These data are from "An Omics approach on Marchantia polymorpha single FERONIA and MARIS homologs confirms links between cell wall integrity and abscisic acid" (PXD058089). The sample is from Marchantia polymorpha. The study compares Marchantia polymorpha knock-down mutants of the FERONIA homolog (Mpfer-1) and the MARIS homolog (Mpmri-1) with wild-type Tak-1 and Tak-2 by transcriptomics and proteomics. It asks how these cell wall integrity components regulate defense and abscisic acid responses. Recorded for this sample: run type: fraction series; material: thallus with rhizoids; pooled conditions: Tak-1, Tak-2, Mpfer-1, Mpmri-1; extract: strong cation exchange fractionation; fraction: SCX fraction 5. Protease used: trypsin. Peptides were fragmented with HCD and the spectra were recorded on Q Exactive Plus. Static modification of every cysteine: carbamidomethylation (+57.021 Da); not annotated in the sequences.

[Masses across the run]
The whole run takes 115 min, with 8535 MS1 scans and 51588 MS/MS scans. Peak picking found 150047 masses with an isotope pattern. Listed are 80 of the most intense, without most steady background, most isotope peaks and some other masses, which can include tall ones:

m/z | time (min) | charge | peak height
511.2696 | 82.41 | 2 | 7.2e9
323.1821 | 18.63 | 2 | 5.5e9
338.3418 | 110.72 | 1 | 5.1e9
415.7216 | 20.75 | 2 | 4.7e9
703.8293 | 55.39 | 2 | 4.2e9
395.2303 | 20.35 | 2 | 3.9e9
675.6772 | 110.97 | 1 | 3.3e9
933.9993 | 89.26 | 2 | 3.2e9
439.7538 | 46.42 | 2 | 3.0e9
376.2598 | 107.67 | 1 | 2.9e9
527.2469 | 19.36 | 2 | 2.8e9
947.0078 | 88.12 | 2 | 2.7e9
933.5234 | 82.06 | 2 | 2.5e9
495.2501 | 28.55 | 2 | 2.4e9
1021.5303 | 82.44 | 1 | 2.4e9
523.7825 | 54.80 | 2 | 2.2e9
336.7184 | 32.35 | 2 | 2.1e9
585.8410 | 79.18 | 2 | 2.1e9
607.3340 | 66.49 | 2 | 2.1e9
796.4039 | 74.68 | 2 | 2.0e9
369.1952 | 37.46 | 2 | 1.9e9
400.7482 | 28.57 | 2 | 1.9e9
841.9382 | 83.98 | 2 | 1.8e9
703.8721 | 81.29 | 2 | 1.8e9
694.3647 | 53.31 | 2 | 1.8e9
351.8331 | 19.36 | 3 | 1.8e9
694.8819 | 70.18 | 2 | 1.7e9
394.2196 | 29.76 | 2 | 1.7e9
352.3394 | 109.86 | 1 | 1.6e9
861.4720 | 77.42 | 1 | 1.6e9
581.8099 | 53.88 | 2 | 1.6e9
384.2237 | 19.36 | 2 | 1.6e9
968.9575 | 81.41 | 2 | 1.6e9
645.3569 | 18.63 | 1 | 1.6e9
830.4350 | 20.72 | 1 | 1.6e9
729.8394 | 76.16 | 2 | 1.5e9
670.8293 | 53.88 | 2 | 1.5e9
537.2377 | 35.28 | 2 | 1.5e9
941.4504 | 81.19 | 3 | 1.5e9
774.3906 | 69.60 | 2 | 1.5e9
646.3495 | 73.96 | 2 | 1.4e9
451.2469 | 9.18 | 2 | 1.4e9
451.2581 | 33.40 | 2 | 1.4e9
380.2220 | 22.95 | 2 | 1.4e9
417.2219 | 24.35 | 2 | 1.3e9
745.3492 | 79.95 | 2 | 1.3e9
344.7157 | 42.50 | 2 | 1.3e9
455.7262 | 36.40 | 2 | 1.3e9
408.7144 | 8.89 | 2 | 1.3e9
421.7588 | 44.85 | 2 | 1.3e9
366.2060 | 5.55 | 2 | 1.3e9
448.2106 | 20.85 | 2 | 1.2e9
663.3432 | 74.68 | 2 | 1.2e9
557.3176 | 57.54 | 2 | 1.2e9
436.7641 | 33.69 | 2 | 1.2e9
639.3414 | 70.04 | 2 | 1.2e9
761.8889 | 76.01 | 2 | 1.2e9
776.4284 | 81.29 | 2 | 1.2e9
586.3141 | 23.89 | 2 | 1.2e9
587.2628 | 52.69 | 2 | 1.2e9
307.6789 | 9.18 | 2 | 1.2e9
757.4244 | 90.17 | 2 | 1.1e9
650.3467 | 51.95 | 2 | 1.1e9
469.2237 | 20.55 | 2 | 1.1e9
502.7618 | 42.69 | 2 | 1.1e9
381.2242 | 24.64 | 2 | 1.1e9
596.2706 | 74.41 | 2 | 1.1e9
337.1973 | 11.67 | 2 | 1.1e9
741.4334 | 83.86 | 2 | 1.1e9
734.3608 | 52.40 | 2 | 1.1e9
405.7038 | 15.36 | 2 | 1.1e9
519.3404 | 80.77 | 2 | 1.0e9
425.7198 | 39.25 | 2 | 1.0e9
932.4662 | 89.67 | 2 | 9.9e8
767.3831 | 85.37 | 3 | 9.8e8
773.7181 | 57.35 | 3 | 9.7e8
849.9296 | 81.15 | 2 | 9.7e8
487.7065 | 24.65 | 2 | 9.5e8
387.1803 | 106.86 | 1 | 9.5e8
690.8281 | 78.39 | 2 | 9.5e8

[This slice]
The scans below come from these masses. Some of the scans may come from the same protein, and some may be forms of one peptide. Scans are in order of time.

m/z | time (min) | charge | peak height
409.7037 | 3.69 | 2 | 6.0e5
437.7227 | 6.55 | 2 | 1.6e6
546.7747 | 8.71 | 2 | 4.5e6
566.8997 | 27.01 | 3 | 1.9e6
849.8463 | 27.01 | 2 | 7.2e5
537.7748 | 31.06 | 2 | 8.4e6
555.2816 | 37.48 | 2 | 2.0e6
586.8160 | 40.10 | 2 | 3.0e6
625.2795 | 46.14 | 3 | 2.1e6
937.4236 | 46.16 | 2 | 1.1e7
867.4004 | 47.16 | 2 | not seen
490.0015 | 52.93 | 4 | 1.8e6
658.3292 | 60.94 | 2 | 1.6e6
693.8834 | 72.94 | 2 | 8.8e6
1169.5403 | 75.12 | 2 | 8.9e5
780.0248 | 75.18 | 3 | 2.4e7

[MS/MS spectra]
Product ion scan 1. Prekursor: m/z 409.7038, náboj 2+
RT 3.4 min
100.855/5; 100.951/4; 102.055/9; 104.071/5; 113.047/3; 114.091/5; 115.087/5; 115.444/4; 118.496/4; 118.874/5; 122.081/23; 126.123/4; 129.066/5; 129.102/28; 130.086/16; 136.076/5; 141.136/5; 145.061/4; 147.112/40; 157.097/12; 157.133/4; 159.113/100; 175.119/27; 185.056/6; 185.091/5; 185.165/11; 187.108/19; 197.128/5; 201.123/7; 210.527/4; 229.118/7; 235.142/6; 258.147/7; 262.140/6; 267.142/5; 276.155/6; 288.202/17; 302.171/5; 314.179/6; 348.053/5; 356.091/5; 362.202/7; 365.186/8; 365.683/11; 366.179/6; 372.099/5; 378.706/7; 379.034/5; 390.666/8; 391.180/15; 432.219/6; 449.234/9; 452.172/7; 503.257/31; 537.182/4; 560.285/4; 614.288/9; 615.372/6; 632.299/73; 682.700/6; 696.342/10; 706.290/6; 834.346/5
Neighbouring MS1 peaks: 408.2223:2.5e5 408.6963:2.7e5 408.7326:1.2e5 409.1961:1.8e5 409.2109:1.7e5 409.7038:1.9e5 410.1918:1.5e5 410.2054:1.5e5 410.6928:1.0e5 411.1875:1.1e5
Marked peaks:
175.12  y1
432.22  y3
503.26  y4
632.30  y5
187.11  b2
614.29  y5-H2O
159.11  a2
102.06  immonium E
Peptide: SVEAQER
Confidence in the match: 0.55
From: Uncharacterized protein (AXG93_3873s1170, A0A176VHY8), if the peptide is right

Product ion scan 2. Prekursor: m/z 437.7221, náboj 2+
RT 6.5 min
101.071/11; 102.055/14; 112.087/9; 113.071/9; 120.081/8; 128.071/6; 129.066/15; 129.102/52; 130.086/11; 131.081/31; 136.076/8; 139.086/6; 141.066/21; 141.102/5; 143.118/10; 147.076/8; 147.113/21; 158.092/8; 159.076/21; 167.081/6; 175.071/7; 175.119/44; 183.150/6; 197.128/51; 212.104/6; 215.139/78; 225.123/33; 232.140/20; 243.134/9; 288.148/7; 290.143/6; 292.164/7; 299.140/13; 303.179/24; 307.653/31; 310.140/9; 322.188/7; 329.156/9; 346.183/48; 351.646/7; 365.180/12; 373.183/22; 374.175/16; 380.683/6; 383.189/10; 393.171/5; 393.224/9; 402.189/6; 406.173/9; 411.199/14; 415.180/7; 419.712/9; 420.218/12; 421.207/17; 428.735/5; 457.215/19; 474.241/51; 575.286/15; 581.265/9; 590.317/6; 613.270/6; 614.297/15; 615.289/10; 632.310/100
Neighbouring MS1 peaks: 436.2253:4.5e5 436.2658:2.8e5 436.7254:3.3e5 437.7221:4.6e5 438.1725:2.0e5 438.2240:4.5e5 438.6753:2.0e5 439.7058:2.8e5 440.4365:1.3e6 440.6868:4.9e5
Marked peaks:
175.12  y1
232.14  y2
346.18  y3
474.24  y4
575.29  y5
288.15  y5++
632.31  y6
243.13  b2
158.09  y1-NH3
329.16  y3-NH3
457.22  y4-NH3
614.30  y6-H2O
615.29  y6-NH3
307.65  y6-H2O++
225.12  b2-H2O
383.19  b4-H2O
102.06  a1
215.14  a2
131.08  internal GT-CO
141.07  internal GT-H2O
159.08  internal GT
101.07  immonium Q
112.09  immonium R-NH3
Peptide: ELGTQNGR
Confidence in the match: 0.99
From: Uncharacterized protein (AXG93_4773s1570, A0A176WKM7)

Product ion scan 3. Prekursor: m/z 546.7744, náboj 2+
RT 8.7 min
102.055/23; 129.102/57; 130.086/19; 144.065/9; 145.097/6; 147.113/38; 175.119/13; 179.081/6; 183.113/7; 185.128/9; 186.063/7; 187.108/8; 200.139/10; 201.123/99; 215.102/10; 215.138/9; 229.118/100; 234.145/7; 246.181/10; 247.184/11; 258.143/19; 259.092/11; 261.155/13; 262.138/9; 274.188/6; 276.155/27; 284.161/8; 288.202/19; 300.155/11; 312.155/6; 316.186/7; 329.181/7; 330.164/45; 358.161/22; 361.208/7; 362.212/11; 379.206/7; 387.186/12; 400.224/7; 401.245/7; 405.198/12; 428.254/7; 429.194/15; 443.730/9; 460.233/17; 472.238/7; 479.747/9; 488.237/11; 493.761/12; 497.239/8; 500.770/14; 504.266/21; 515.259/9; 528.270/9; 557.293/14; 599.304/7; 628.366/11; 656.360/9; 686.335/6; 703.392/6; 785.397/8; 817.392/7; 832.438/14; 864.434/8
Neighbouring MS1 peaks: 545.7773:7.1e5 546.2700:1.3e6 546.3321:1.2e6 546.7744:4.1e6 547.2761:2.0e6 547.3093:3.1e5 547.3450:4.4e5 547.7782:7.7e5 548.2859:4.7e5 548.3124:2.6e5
Marked peaks:
147.11  y1
276.16  y2
497.24  y9++
215.10  b2
817.39  b8
129.10  y1-H2O
130.09  y1-NH3
258.14  y2-H2O
488.24  y9-H2O++
187.11  a2
102.06  immonium E
Peptide: VDELTATSEK
Confidence in the match: 0.55
From: Uncharacterized protein (AXG93_2338s1010, A0A176VIX3), if the peptide is right

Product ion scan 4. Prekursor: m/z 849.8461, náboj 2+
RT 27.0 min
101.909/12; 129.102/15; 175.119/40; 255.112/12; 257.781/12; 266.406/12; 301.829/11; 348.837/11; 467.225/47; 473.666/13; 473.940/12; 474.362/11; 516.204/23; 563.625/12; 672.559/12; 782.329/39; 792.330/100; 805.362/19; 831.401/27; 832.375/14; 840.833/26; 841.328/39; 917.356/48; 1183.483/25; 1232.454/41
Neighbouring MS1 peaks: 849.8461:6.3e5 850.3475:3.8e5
Marked peaks:
175.12  y1
467.23  y3
782.33  y6
1183.48  y10
792.33  y13++
516.20  b4
917.36  b8
1232.45  b11
840.83  prec-H2O++
841.33  prec-NH3++
Peptide: DREDTNADAEDYER
Confidence in the match: 0.90
From: Histone deacetylation protein Rxt3 (AXG93_2817s1250, A0A176W2R6)

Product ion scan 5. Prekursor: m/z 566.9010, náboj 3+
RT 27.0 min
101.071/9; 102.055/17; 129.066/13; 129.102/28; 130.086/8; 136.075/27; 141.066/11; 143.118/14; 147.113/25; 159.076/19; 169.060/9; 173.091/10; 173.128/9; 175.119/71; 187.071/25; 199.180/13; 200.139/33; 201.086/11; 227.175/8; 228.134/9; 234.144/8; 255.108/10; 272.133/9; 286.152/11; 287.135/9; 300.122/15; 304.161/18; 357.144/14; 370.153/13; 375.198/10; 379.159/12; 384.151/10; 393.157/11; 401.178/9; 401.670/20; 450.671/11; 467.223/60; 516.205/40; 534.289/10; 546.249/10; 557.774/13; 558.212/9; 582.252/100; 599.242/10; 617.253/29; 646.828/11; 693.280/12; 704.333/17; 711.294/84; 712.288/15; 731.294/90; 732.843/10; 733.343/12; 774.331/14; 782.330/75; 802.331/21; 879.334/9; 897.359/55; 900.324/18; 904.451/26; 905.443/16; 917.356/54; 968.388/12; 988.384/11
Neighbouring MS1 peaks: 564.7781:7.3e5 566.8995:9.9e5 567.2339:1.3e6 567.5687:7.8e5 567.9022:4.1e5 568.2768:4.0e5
Same neutral mass as scan 4, in a different charge state and at about the same time. The peaks in common include that scan's b4, b8, y1, y3 and y6.
Marked peaks:
175.12  y1
304.16  y2
467.22  y3
582.25  y4
711.29  y5
782.33  y6
897.36  y7
968.39  y8
272.13  b2
401.18  b3
516.21  b4
617.25  b5
731.29  b6
802.33  b7
401.67  b7++
917.36  b8
286.15  y2-H2O
287.14  y2-NH3
693.28  y5-H2O
255.11  b2-NH3
384.15  b3-NH3
599.24  b5-H2O
300.12  b5-H2O++
357.14  b6-H2O++
393.16  b7-NH3++
900.32  b8-NH3
450.67  b8-NH3++
774.33  a7
159.08  internal AD-CO
173.09  internal AE-CO
187.07  internal AD
201.09  internal AE
102.06  immonium E
136.08  immonium Y
Peptide: DREDTNADAEDYER
Confidence in the match: 0.99
From: Histone deacetylation protein Rxt3 (AXG93_2817s1250, A0A176W2R6)

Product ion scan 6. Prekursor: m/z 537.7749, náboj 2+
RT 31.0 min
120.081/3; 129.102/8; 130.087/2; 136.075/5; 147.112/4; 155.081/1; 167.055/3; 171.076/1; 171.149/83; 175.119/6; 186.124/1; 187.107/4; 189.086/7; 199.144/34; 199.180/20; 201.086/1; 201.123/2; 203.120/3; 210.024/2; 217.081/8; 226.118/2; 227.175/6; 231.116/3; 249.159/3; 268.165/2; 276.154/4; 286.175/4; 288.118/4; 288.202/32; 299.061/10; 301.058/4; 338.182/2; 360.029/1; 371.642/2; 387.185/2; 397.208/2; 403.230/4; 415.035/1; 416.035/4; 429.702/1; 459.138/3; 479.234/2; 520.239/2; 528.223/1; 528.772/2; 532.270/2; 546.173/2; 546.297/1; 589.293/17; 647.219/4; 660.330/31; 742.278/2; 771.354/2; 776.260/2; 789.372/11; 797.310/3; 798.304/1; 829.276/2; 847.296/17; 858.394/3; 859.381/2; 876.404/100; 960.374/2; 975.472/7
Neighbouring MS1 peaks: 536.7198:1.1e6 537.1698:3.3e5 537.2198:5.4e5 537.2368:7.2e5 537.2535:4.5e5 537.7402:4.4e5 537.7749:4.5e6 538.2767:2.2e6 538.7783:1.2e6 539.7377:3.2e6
Marked peaks:
175.12  y1
288.20  y2
403.23  y3
532.27  y4
589.29  y5
660.33  y6
789.37  y7
876.40  y8
975.47  y9
199.14  b2
286.18  b3
771.35  y7-H2O
858.39  y8-H2O
859.38  y8-NH3
429.70  y8-H2O++
479.23  y9-H2O++
268.17  b3-H2O
397.21  b4-H2O
171.15  a2
528.77  prec-H2O++
187.11  internal VS
189.09  internal SE-CO
201.09  internal EA
217.08  internal SE
288.12  internal SEA
387.19  internal VSEA
Peptide: VVSEAGEDLR
Confidence in the match: 0.99
From: Mce/MlaD domain-containing protein (AXG93_2960s1170, A0A176W732)

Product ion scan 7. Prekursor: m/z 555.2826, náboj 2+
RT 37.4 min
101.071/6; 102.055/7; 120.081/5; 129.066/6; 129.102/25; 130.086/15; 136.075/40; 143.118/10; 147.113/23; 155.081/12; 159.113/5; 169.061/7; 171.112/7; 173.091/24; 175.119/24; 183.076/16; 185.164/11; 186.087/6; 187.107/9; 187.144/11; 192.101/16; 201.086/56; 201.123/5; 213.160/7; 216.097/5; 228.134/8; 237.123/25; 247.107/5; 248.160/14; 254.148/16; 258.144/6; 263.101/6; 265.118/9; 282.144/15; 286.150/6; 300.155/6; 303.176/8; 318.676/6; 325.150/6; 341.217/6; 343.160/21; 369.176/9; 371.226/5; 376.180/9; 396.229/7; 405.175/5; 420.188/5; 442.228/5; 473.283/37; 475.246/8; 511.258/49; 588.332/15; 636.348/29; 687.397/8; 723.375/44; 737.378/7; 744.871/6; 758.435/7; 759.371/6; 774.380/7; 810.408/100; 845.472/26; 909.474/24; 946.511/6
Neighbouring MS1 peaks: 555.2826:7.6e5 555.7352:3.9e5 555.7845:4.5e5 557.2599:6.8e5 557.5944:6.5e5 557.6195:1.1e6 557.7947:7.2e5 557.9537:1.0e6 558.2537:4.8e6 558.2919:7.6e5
Marked peaks:
175.12  y1
303.18  y2
473.28  y4
636.35  y5
318.68  y5++
723.38  y6
810.41  y7
909.47  y8
201.09  b2
300.16  b3
286.15  y2-NH3
183.08  b2-H2O
282.14  b3-H2O
369.18  b4-H2O
102.06  a1
173.09  a2
143.12  internal AV-CO
159.11  internal VS-CO
171.11  internal AV
187.11  internal VS
258.14  internal AVS
101.07  immonium Q
136.08  immonium Y
Peptide: EAVSSYGIQR
Confidence in the match: 0.99
From: Histone deacetylation protein Rxt3 (AXG93_2817s1250, A0A176W2R6)
Probably co-isolated: YTSAVIVNDK (2+), giving y1 147.11, b2 265.12, y3 376.18, y5 588.33, y7 758.44, y8 845.47, y9 946.51

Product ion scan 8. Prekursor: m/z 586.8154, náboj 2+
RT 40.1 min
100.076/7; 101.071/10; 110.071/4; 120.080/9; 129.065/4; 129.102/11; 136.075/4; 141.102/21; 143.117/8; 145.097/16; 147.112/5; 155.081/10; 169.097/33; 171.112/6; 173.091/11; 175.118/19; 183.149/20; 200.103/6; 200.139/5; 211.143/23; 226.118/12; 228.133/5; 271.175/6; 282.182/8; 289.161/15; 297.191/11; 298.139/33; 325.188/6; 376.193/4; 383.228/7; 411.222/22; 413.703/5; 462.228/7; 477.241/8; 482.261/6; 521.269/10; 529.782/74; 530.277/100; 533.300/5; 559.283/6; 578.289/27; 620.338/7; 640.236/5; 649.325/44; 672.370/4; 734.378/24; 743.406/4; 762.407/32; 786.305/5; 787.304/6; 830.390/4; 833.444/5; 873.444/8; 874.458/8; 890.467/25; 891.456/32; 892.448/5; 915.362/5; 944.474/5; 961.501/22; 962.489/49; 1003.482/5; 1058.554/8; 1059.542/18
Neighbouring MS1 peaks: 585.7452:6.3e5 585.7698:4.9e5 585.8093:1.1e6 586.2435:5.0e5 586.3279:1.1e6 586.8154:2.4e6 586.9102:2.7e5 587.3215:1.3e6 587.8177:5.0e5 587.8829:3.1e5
Marked peaks:
175.12  y1
289.16  y2
376.19  y3
477.24  y4
578.29  y5
649.33  y6
762.41  y7
891.46  y8
962.49  y9
1059.54  y10
530.28  y10++
211.14  b2
282.18  b3
411.22  b4
873.44  y8-H2O
944.47  y9-H2O
521.27  y10-H2O++
183.15  a2
383.23  a4
141.10  internal PA-CO
145.10  internal AT-CO
155.08  internal AT-H2O
169.10  internal PA
173.09  internal AT
298.14  internal PAE
482.26  internal PAELA
Peptide: IPAELATTSNR
Confidence in the match: 0.99
From: Histone deacetylation protein Rxt3 (AXG93_2817s1250, A0A176W2R6)

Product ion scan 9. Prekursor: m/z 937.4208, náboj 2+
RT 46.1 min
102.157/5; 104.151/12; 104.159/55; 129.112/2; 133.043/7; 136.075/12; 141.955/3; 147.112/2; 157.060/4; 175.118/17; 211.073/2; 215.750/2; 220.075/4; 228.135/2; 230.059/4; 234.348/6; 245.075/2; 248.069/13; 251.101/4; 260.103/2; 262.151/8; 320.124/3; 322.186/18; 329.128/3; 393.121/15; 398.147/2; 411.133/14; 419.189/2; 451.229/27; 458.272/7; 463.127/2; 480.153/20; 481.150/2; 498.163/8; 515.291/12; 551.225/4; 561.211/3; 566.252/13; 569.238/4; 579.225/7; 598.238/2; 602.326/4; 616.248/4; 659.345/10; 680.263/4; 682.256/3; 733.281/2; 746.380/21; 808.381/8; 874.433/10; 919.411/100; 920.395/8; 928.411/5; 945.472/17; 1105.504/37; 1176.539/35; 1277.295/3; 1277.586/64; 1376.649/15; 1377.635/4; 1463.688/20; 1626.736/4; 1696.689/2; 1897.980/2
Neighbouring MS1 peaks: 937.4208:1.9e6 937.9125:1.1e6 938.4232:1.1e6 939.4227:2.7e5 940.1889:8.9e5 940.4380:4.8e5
Marked peaks:
175.12  y1
262.15  y2
458.27  y4
515.29  y5
602.33  y6
659.35  y7
746.38  y8
874.43  y9
945.47  y10
1105.50  y11
1176.54  y12
1277.59  y13
1376.65  y14
1463.69  y15
1626.74  y16
248.07  b2
411.13  b3
498.16  b4
230.06  b2-H2O
393.12  b3-H2O
480.15  b4-H2O
579.23  b5-H2O
680.26  b6-H2O
133.04  a1
220.08  a2
928.41  prec-H2O++
251.10  internal SY
129.11  immonium R
136.08  immonium Y
Peptide: CSYSVTACAQSGSGPVSR
Confidence in the match: 0.90
From: Thaumatin-like protein (AXG93_4202s1120, A0A176WFW7)

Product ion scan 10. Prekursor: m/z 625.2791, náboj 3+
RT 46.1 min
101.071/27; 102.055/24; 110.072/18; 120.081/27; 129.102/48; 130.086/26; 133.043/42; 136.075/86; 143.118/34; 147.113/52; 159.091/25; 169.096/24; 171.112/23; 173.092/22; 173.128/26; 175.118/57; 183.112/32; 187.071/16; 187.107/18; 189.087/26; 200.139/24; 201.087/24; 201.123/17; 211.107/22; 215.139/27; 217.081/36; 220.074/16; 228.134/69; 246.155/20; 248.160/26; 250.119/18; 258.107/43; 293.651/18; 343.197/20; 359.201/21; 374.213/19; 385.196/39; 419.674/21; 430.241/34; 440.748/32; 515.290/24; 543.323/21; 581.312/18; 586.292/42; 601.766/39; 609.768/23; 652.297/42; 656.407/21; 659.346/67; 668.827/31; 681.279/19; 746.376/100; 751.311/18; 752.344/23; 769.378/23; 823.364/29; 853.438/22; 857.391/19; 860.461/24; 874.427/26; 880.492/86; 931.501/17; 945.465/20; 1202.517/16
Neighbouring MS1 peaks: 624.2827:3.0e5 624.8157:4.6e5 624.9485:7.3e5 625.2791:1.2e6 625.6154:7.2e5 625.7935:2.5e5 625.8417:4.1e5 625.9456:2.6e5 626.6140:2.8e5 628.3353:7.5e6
Same neutral mass as scan 9, in a different charge state and at about the same time. The peaks in common include scan 9's y1, y5, y7, y8, y9 and y10.
Marked peaks:
175.12  y1
515.29  y5
659.35  y7
746.38  y8
874.43  y9
945.47  y10
857.39  y17++
751.31  b7-H2O
133.04  a1
220.07  a2
101.07  immonium Q
136.08  immonium Y
Peptide: CSYSVTACAQSGSGPVSR
Confidence in the match: 0.90
From: Thaumatin-like protein (AXG93_4202s1120, A0A176WFW7)

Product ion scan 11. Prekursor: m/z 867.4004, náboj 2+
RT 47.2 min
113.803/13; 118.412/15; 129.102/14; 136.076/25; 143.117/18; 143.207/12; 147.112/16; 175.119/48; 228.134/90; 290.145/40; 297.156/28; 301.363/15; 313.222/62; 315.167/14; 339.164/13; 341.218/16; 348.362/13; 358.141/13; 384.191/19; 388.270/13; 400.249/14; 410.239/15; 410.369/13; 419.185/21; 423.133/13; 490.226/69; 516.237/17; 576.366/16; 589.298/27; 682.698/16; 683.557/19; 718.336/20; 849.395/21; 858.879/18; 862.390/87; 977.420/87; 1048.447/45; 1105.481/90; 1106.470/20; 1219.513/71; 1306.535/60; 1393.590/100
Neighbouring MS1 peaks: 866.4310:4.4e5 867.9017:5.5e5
Marked peaks:
175.12  y1
290.15  y2
419.19  y3
490.23  y4
589.30  y5
718.34  y6
862.39  y8
977.42  y9
1048.45  y10
1105.48  y11
1219.51  y12
1306.54  y13
1393.59  y14
228.13  b3
341.22  b4
410.24  b5-H2O
143.12  a2
313.22  a4
858.88  prec-NH3++
315.17  internal GGLS
Peptide: LGGLSSNGADGSEVAEDR
Confidence in the match: 0.99
From: Uncharacterized protein (AXG93_3873s1170, A0A176VHY8)

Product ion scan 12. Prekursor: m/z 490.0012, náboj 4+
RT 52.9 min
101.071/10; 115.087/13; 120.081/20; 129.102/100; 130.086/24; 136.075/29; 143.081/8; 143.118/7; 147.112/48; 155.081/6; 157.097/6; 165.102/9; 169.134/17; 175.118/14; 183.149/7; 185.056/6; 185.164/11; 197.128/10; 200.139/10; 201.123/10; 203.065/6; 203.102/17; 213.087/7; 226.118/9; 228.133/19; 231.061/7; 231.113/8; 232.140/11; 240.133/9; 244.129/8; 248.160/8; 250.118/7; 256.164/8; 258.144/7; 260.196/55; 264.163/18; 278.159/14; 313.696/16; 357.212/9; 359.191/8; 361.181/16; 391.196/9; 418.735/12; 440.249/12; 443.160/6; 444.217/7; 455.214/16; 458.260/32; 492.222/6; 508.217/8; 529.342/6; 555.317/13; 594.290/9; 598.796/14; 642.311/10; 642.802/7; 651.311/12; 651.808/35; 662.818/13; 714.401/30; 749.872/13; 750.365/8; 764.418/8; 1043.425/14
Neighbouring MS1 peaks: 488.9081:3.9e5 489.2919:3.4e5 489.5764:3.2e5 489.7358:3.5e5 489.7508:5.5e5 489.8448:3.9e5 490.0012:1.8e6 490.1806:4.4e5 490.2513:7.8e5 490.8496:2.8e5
Marked peaks:
147.11  y1
260.20  y2
714.40  y6
594.29  y10++
651.81  y11++
749.87  y13++
359.19  b3
458.26  b4
555.32  b5
278.16  b5++
129.10  y1-H2O
130.09  y1-NH3
357.21  y3-H2O
642.80  y11-H2O++
213.09  b2-H2O
440.25  b4-H2O
203.10  a2
455.21  internal PLED
Peptide: TEKVPVDDDDKPLEDIK with an M+1 precursor
Confidence in the match: 0.99
From: Uncharacterized protein (AXG93_4773s1570, A0A176WKM7)

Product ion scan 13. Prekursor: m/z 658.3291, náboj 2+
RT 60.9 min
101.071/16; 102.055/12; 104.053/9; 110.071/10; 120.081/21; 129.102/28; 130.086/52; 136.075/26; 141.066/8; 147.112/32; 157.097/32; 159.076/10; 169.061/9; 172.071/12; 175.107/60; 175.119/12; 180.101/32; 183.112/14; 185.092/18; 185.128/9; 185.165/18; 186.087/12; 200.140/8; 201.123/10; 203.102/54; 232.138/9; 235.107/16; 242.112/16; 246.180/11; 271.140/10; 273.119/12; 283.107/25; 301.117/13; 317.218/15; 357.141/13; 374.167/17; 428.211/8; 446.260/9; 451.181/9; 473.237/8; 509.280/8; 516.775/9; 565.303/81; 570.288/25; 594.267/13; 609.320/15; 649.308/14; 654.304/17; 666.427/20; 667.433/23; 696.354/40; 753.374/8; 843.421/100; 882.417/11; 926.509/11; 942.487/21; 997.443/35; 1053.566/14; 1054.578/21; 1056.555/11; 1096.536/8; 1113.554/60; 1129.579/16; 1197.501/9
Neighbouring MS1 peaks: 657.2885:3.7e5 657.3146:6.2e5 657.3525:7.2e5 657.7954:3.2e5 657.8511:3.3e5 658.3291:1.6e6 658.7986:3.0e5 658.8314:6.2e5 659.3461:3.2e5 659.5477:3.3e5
Marked peaks:
147.11  y1
246.18  y2
317.22  y3
446.26  y4
609.32  y5
696.35  y6
843.42  y7
942.49  y8
1113.55  y10
203.10  b2
374.17  b4
473.24  b5
129.10  y1-H2O
130.09  y1-NH3
1096.54  y10-NH3
185.09  b2-H2O
242.11  b3-H2O
357.14  b4-NH3
175.11  a2
141.07  internal TG-H2O
159.08  internal TG
172.07  internal GN
235.11  internal FS
271.14  internal GNV
273.12  internal TGN
451.18  internal SYEA
102.06  immonium E
120.08  immonium F
136.08  immonium Y
Peptide: TTGNVFSYEAVK
Confidence in the match: 0.99
From: Uncharacterized protein (AXG93_4773s1570, A0A176WKM7)

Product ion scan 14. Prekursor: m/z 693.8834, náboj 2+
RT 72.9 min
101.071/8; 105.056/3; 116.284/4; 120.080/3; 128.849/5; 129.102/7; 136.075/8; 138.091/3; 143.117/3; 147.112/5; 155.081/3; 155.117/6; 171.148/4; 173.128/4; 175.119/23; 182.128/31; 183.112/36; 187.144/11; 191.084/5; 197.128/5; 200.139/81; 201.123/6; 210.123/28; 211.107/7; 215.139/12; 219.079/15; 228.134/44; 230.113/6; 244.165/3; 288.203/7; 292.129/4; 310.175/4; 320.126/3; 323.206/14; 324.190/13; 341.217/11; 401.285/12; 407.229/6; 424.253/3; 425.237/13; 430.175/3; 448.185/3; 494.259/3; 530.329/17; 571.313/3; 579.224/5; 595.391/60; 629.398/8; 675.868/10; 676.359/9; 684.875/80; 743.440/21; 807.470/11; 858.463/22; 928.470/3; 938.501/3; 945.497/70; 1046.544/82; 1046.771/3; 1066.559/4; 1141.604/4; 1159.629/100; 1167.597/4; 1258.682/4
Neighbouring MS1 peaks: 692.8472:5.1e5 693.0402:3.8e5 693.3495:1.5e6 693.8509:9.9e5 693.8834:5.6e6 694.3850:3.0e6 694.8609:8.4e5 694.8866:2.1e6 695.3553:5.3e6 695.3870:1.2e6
Marked peaks:
175.12  y1
288.20  y2
401.29  y3
530.33  y4
629.40  y5
743.44  y6
858.46  y7
945.50  y8
1046.54  y9
1159.63  y10
228.13  b2
341.22  b3
928.47  y8-NH3
571.31  y10-H2O++
210.12  b2-H2O
211.11  b2-NH3
323.21  b3-H2O
324.19  b3-NH3
424.25  b4-H2O
425.24  b4-NH3
101.07  a1
200.14  a2
684.88  prec-H2O++
187.14  internal LT-CO
197.13  internal LT-H2O
215.14  internal LT
Peptide: QVLTSDNVELLR
Confidence in the match: 0.99
From: Mce/MlaD domain-containing protein (AXG93_2960s1170, A0A176W732)

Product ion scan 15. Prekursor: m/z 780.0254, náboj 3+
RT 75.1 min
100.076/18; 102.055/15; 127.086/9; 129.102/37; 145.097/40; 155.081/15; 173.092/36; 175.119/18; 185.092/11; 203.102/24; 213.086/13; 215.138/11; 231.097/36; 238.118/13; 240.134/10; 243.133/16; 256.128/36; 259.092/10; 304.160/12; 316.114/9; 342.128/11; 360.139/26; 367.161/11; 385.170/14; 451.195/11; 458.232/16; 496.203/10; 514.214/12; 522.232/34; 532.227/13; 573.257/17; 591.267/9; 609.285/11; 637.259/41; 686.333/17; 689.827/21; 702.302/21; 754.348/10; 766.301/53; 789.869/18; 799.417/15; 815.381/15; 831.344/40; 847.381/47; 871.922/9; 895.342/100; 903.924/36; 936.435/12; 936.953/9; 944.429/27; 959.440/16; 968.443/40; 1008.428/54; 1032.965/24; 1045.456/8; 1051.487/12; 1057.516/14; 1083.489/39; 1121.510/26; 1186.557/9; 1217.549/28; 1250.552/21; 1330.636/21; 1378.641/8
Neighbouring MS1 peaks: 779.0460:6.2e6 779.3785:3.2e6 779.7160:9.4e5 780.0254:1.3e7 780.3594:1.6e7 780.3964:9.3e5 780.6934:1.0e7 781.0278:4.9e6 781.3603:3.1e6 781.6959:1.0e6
Marked peaks:
175.12  y1
304.16  y2
451.20  y3
522.23  y4
637.26  y5
766.30  y6
895.34  y7
1008.43  y8
1121.51  y9
1250.55  y10
1378.64  y11
689.83  y11++
754.35  y12++
789.87  y13++
847.38  y14++
903.92  y15++
968.44  y16++
1032.97  y17++
1083.49  y18++
173.09  b2
532.23  b5
1217.55  b11
1330.64  b12
944.43  b17++
458.23  y4-CH4SO
573.26  y5-CH4SO
702.30  y6-CH4SO
831.34  y7-CH4SO
496.20  y8-NH3++
1057.52  y9-CH4SO
1186.56  y10-CH4SO
815.38  y14-CH4SO++
871.92  y15-CH4SO++
959.44  y16-H2O++
1051.49  y18-CH4SO++
155.08  b2-H2O
256.13  b3-H2O
385.17  b4-H2O
514.21  b5-H2O
145.10  a2
185.09  internal TT-H2O
203.10  internal TT
213.09  internal TE-H2O
215.14  internal EI-CO
231.10  internal TE
243.13  internal EI
259.09  internal EE
316.11  internal DAE
342.13  internal TEE-H2O
360.14  internal TEE
102.06  immonium E
Peptide: ATTEEIDAEKELIEEDAM(+15.99)ER
Confidence in the match: 0.99
From: Ribosome-recycling factor, chloroplastic (Mp_5g14000, A0AAF6BI55)

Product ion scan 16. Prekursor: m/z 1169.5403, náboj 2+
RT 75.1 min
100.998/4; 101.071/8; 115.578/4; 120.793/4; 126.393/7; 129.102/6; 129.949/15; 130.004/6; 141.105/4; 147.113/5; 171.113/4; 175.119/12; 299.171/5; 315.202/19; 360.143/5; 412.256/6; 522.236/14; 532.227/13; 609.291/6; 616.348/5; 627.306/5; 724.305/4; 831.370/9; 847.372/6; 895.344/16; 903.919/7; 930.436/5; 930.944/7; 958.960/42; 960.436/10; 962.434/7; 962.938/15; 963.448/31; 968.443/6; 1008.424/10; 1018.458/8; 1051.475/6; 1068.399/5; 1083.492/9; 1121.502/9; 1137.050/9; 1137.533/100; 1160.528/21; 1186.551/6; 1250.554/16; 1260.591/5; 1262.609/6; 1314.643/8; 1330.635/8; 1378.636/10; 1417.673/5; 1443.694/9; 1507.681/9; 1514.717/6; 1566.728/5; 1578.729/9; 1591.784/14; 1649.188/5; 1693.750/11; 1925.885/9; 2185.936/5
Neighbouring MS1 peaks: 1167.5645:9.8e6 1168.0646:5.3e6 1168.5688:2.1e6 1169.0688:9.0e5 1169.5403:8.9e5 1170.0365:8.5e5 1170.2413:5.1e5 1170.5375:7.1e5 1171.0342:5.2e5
The same neutral mass as scan 15, in a different charge state and at about the same time. Recurring here: scan 15's y8, y9, y10, y11, y14++, y15++, y16++ and y18++.
Marked peaks:
175.12  y1
522.24  y4
895.34  y7
1008.42  y8
1121.50  y9
1250.55  y10
1378.64  y11
1507.68  y12
1578.73  y13
1693.75  y14
847.37  y14++
903.92  y15++
968.44  y16++
1083.49  y18++
532.23  b5
831.37  b8
609.29  b11++
1330.64  b12
1443.69  b13
1186.55  y10-CH4SO
1314.64  y11-CH4SO
627.31  b6-H2O
1137.53  prec-CH4SO++
1160.53  prec-H2O++
Peptide: ATTEEIDAEKELIEEDAM(+15.99)ER
Confidence in the match: 0.90
From: Ribosome-recycling factor, chloroplastic (Mp_5g14000, A0AAF6BI55)

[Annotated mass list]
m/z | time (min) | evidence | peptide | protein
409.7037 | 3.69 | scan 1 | SVEAQER (uncertain) | Uncharacterized protein (A0A176VHY8), if the peptide is right
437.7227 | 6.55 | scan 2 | ELGTQNGR | Uncharacterized protein (A0A176WKM7)
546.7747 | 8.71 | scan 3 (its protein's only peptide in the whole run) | VDELTATSEK (uncertain) | Uncharacterized protein (A0A176VIX3), if the peptide is right (rests on one peptide)
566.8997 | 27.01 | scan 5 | DREDTNADAEDYER | Histone deacetylation protein Rxt3 (A0A176W2R6)
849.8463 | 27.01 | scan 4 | DREDTNADAEDYER | Histone deacetylation protein Rxt3 (A0A176W2R6)
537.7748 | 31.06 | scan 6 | VVSEAGEDLR | Mce/MlaD domain-containing protein (A0A176W732)
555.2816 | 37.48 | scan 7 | EAVSSYGIQR | Histone deacetylation protein Rxt3 (A0A176W2R6)
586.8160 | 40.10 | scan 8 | IPAELATTSNR | Histone deacetylation protein Rxt3 (A0A176W2R6)
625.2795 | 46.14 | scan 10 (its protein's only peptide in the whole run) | CSYSVTACAQSGSGPVSR | Thaumatin-like protein (A0A176WFW7) (rests on one peptide)
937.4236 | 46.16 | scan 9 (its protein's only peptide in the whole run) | CSYSVTACAQSGSGPVSR | Thaumatin-like protein (A0A176WFW7) (rests on one peptide)
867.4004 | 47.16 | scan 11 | LGGLSSNGADGSEVAEDR | Uncharacterized protein (A0A176VHY8)
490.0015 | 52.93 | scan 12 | TEKVPVDDDDKPLEDIK with an M+1 precursor | Uncharacterized protein (A0A176WKM7)
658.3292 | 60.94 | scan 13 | TTGNVFSYEAVK | Uncharacterized protein (A0A176WKM7)
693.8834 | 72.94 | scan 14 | QVLTSDNVELLR | Mce/MlaD domain-containing protein (A0A176W732)
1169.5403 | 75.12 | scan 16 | ATTEEIDAEKELIEEDAM(+15.99)ER | Ribosome-recycling factor, chloroplastic (A0AAF6BI55)
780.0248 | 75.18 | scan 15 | ATTEEIDAEKELIEEDAM(+15.99)ER | Ribosome-recycling factor, chloroplastic (A0AAF6BI55)

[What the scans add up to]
- Scans 2, 12 and 13: 3 peptides of Uncharacterized protein (AXG93_4773s1570, A0A176WKM7). These scans cover residues 121-132, 209-216 and 474-490 of its 591 residues.
- Scans 4, 5, 7 and 8: 3 peptides of Histone deacetylation protein Rxt3 (AXG93_2817s1250, A0A176W2R6). These scans cover residues 307-330 and 412-422 of its 737 residues.
- Scans 6 and 14: 2 peptides of Mce/MlaD domain-containing protein (AXG93_2960s1170, A0A176W732). These scans cover residues 389-398 and 403-414 of its 460 residues.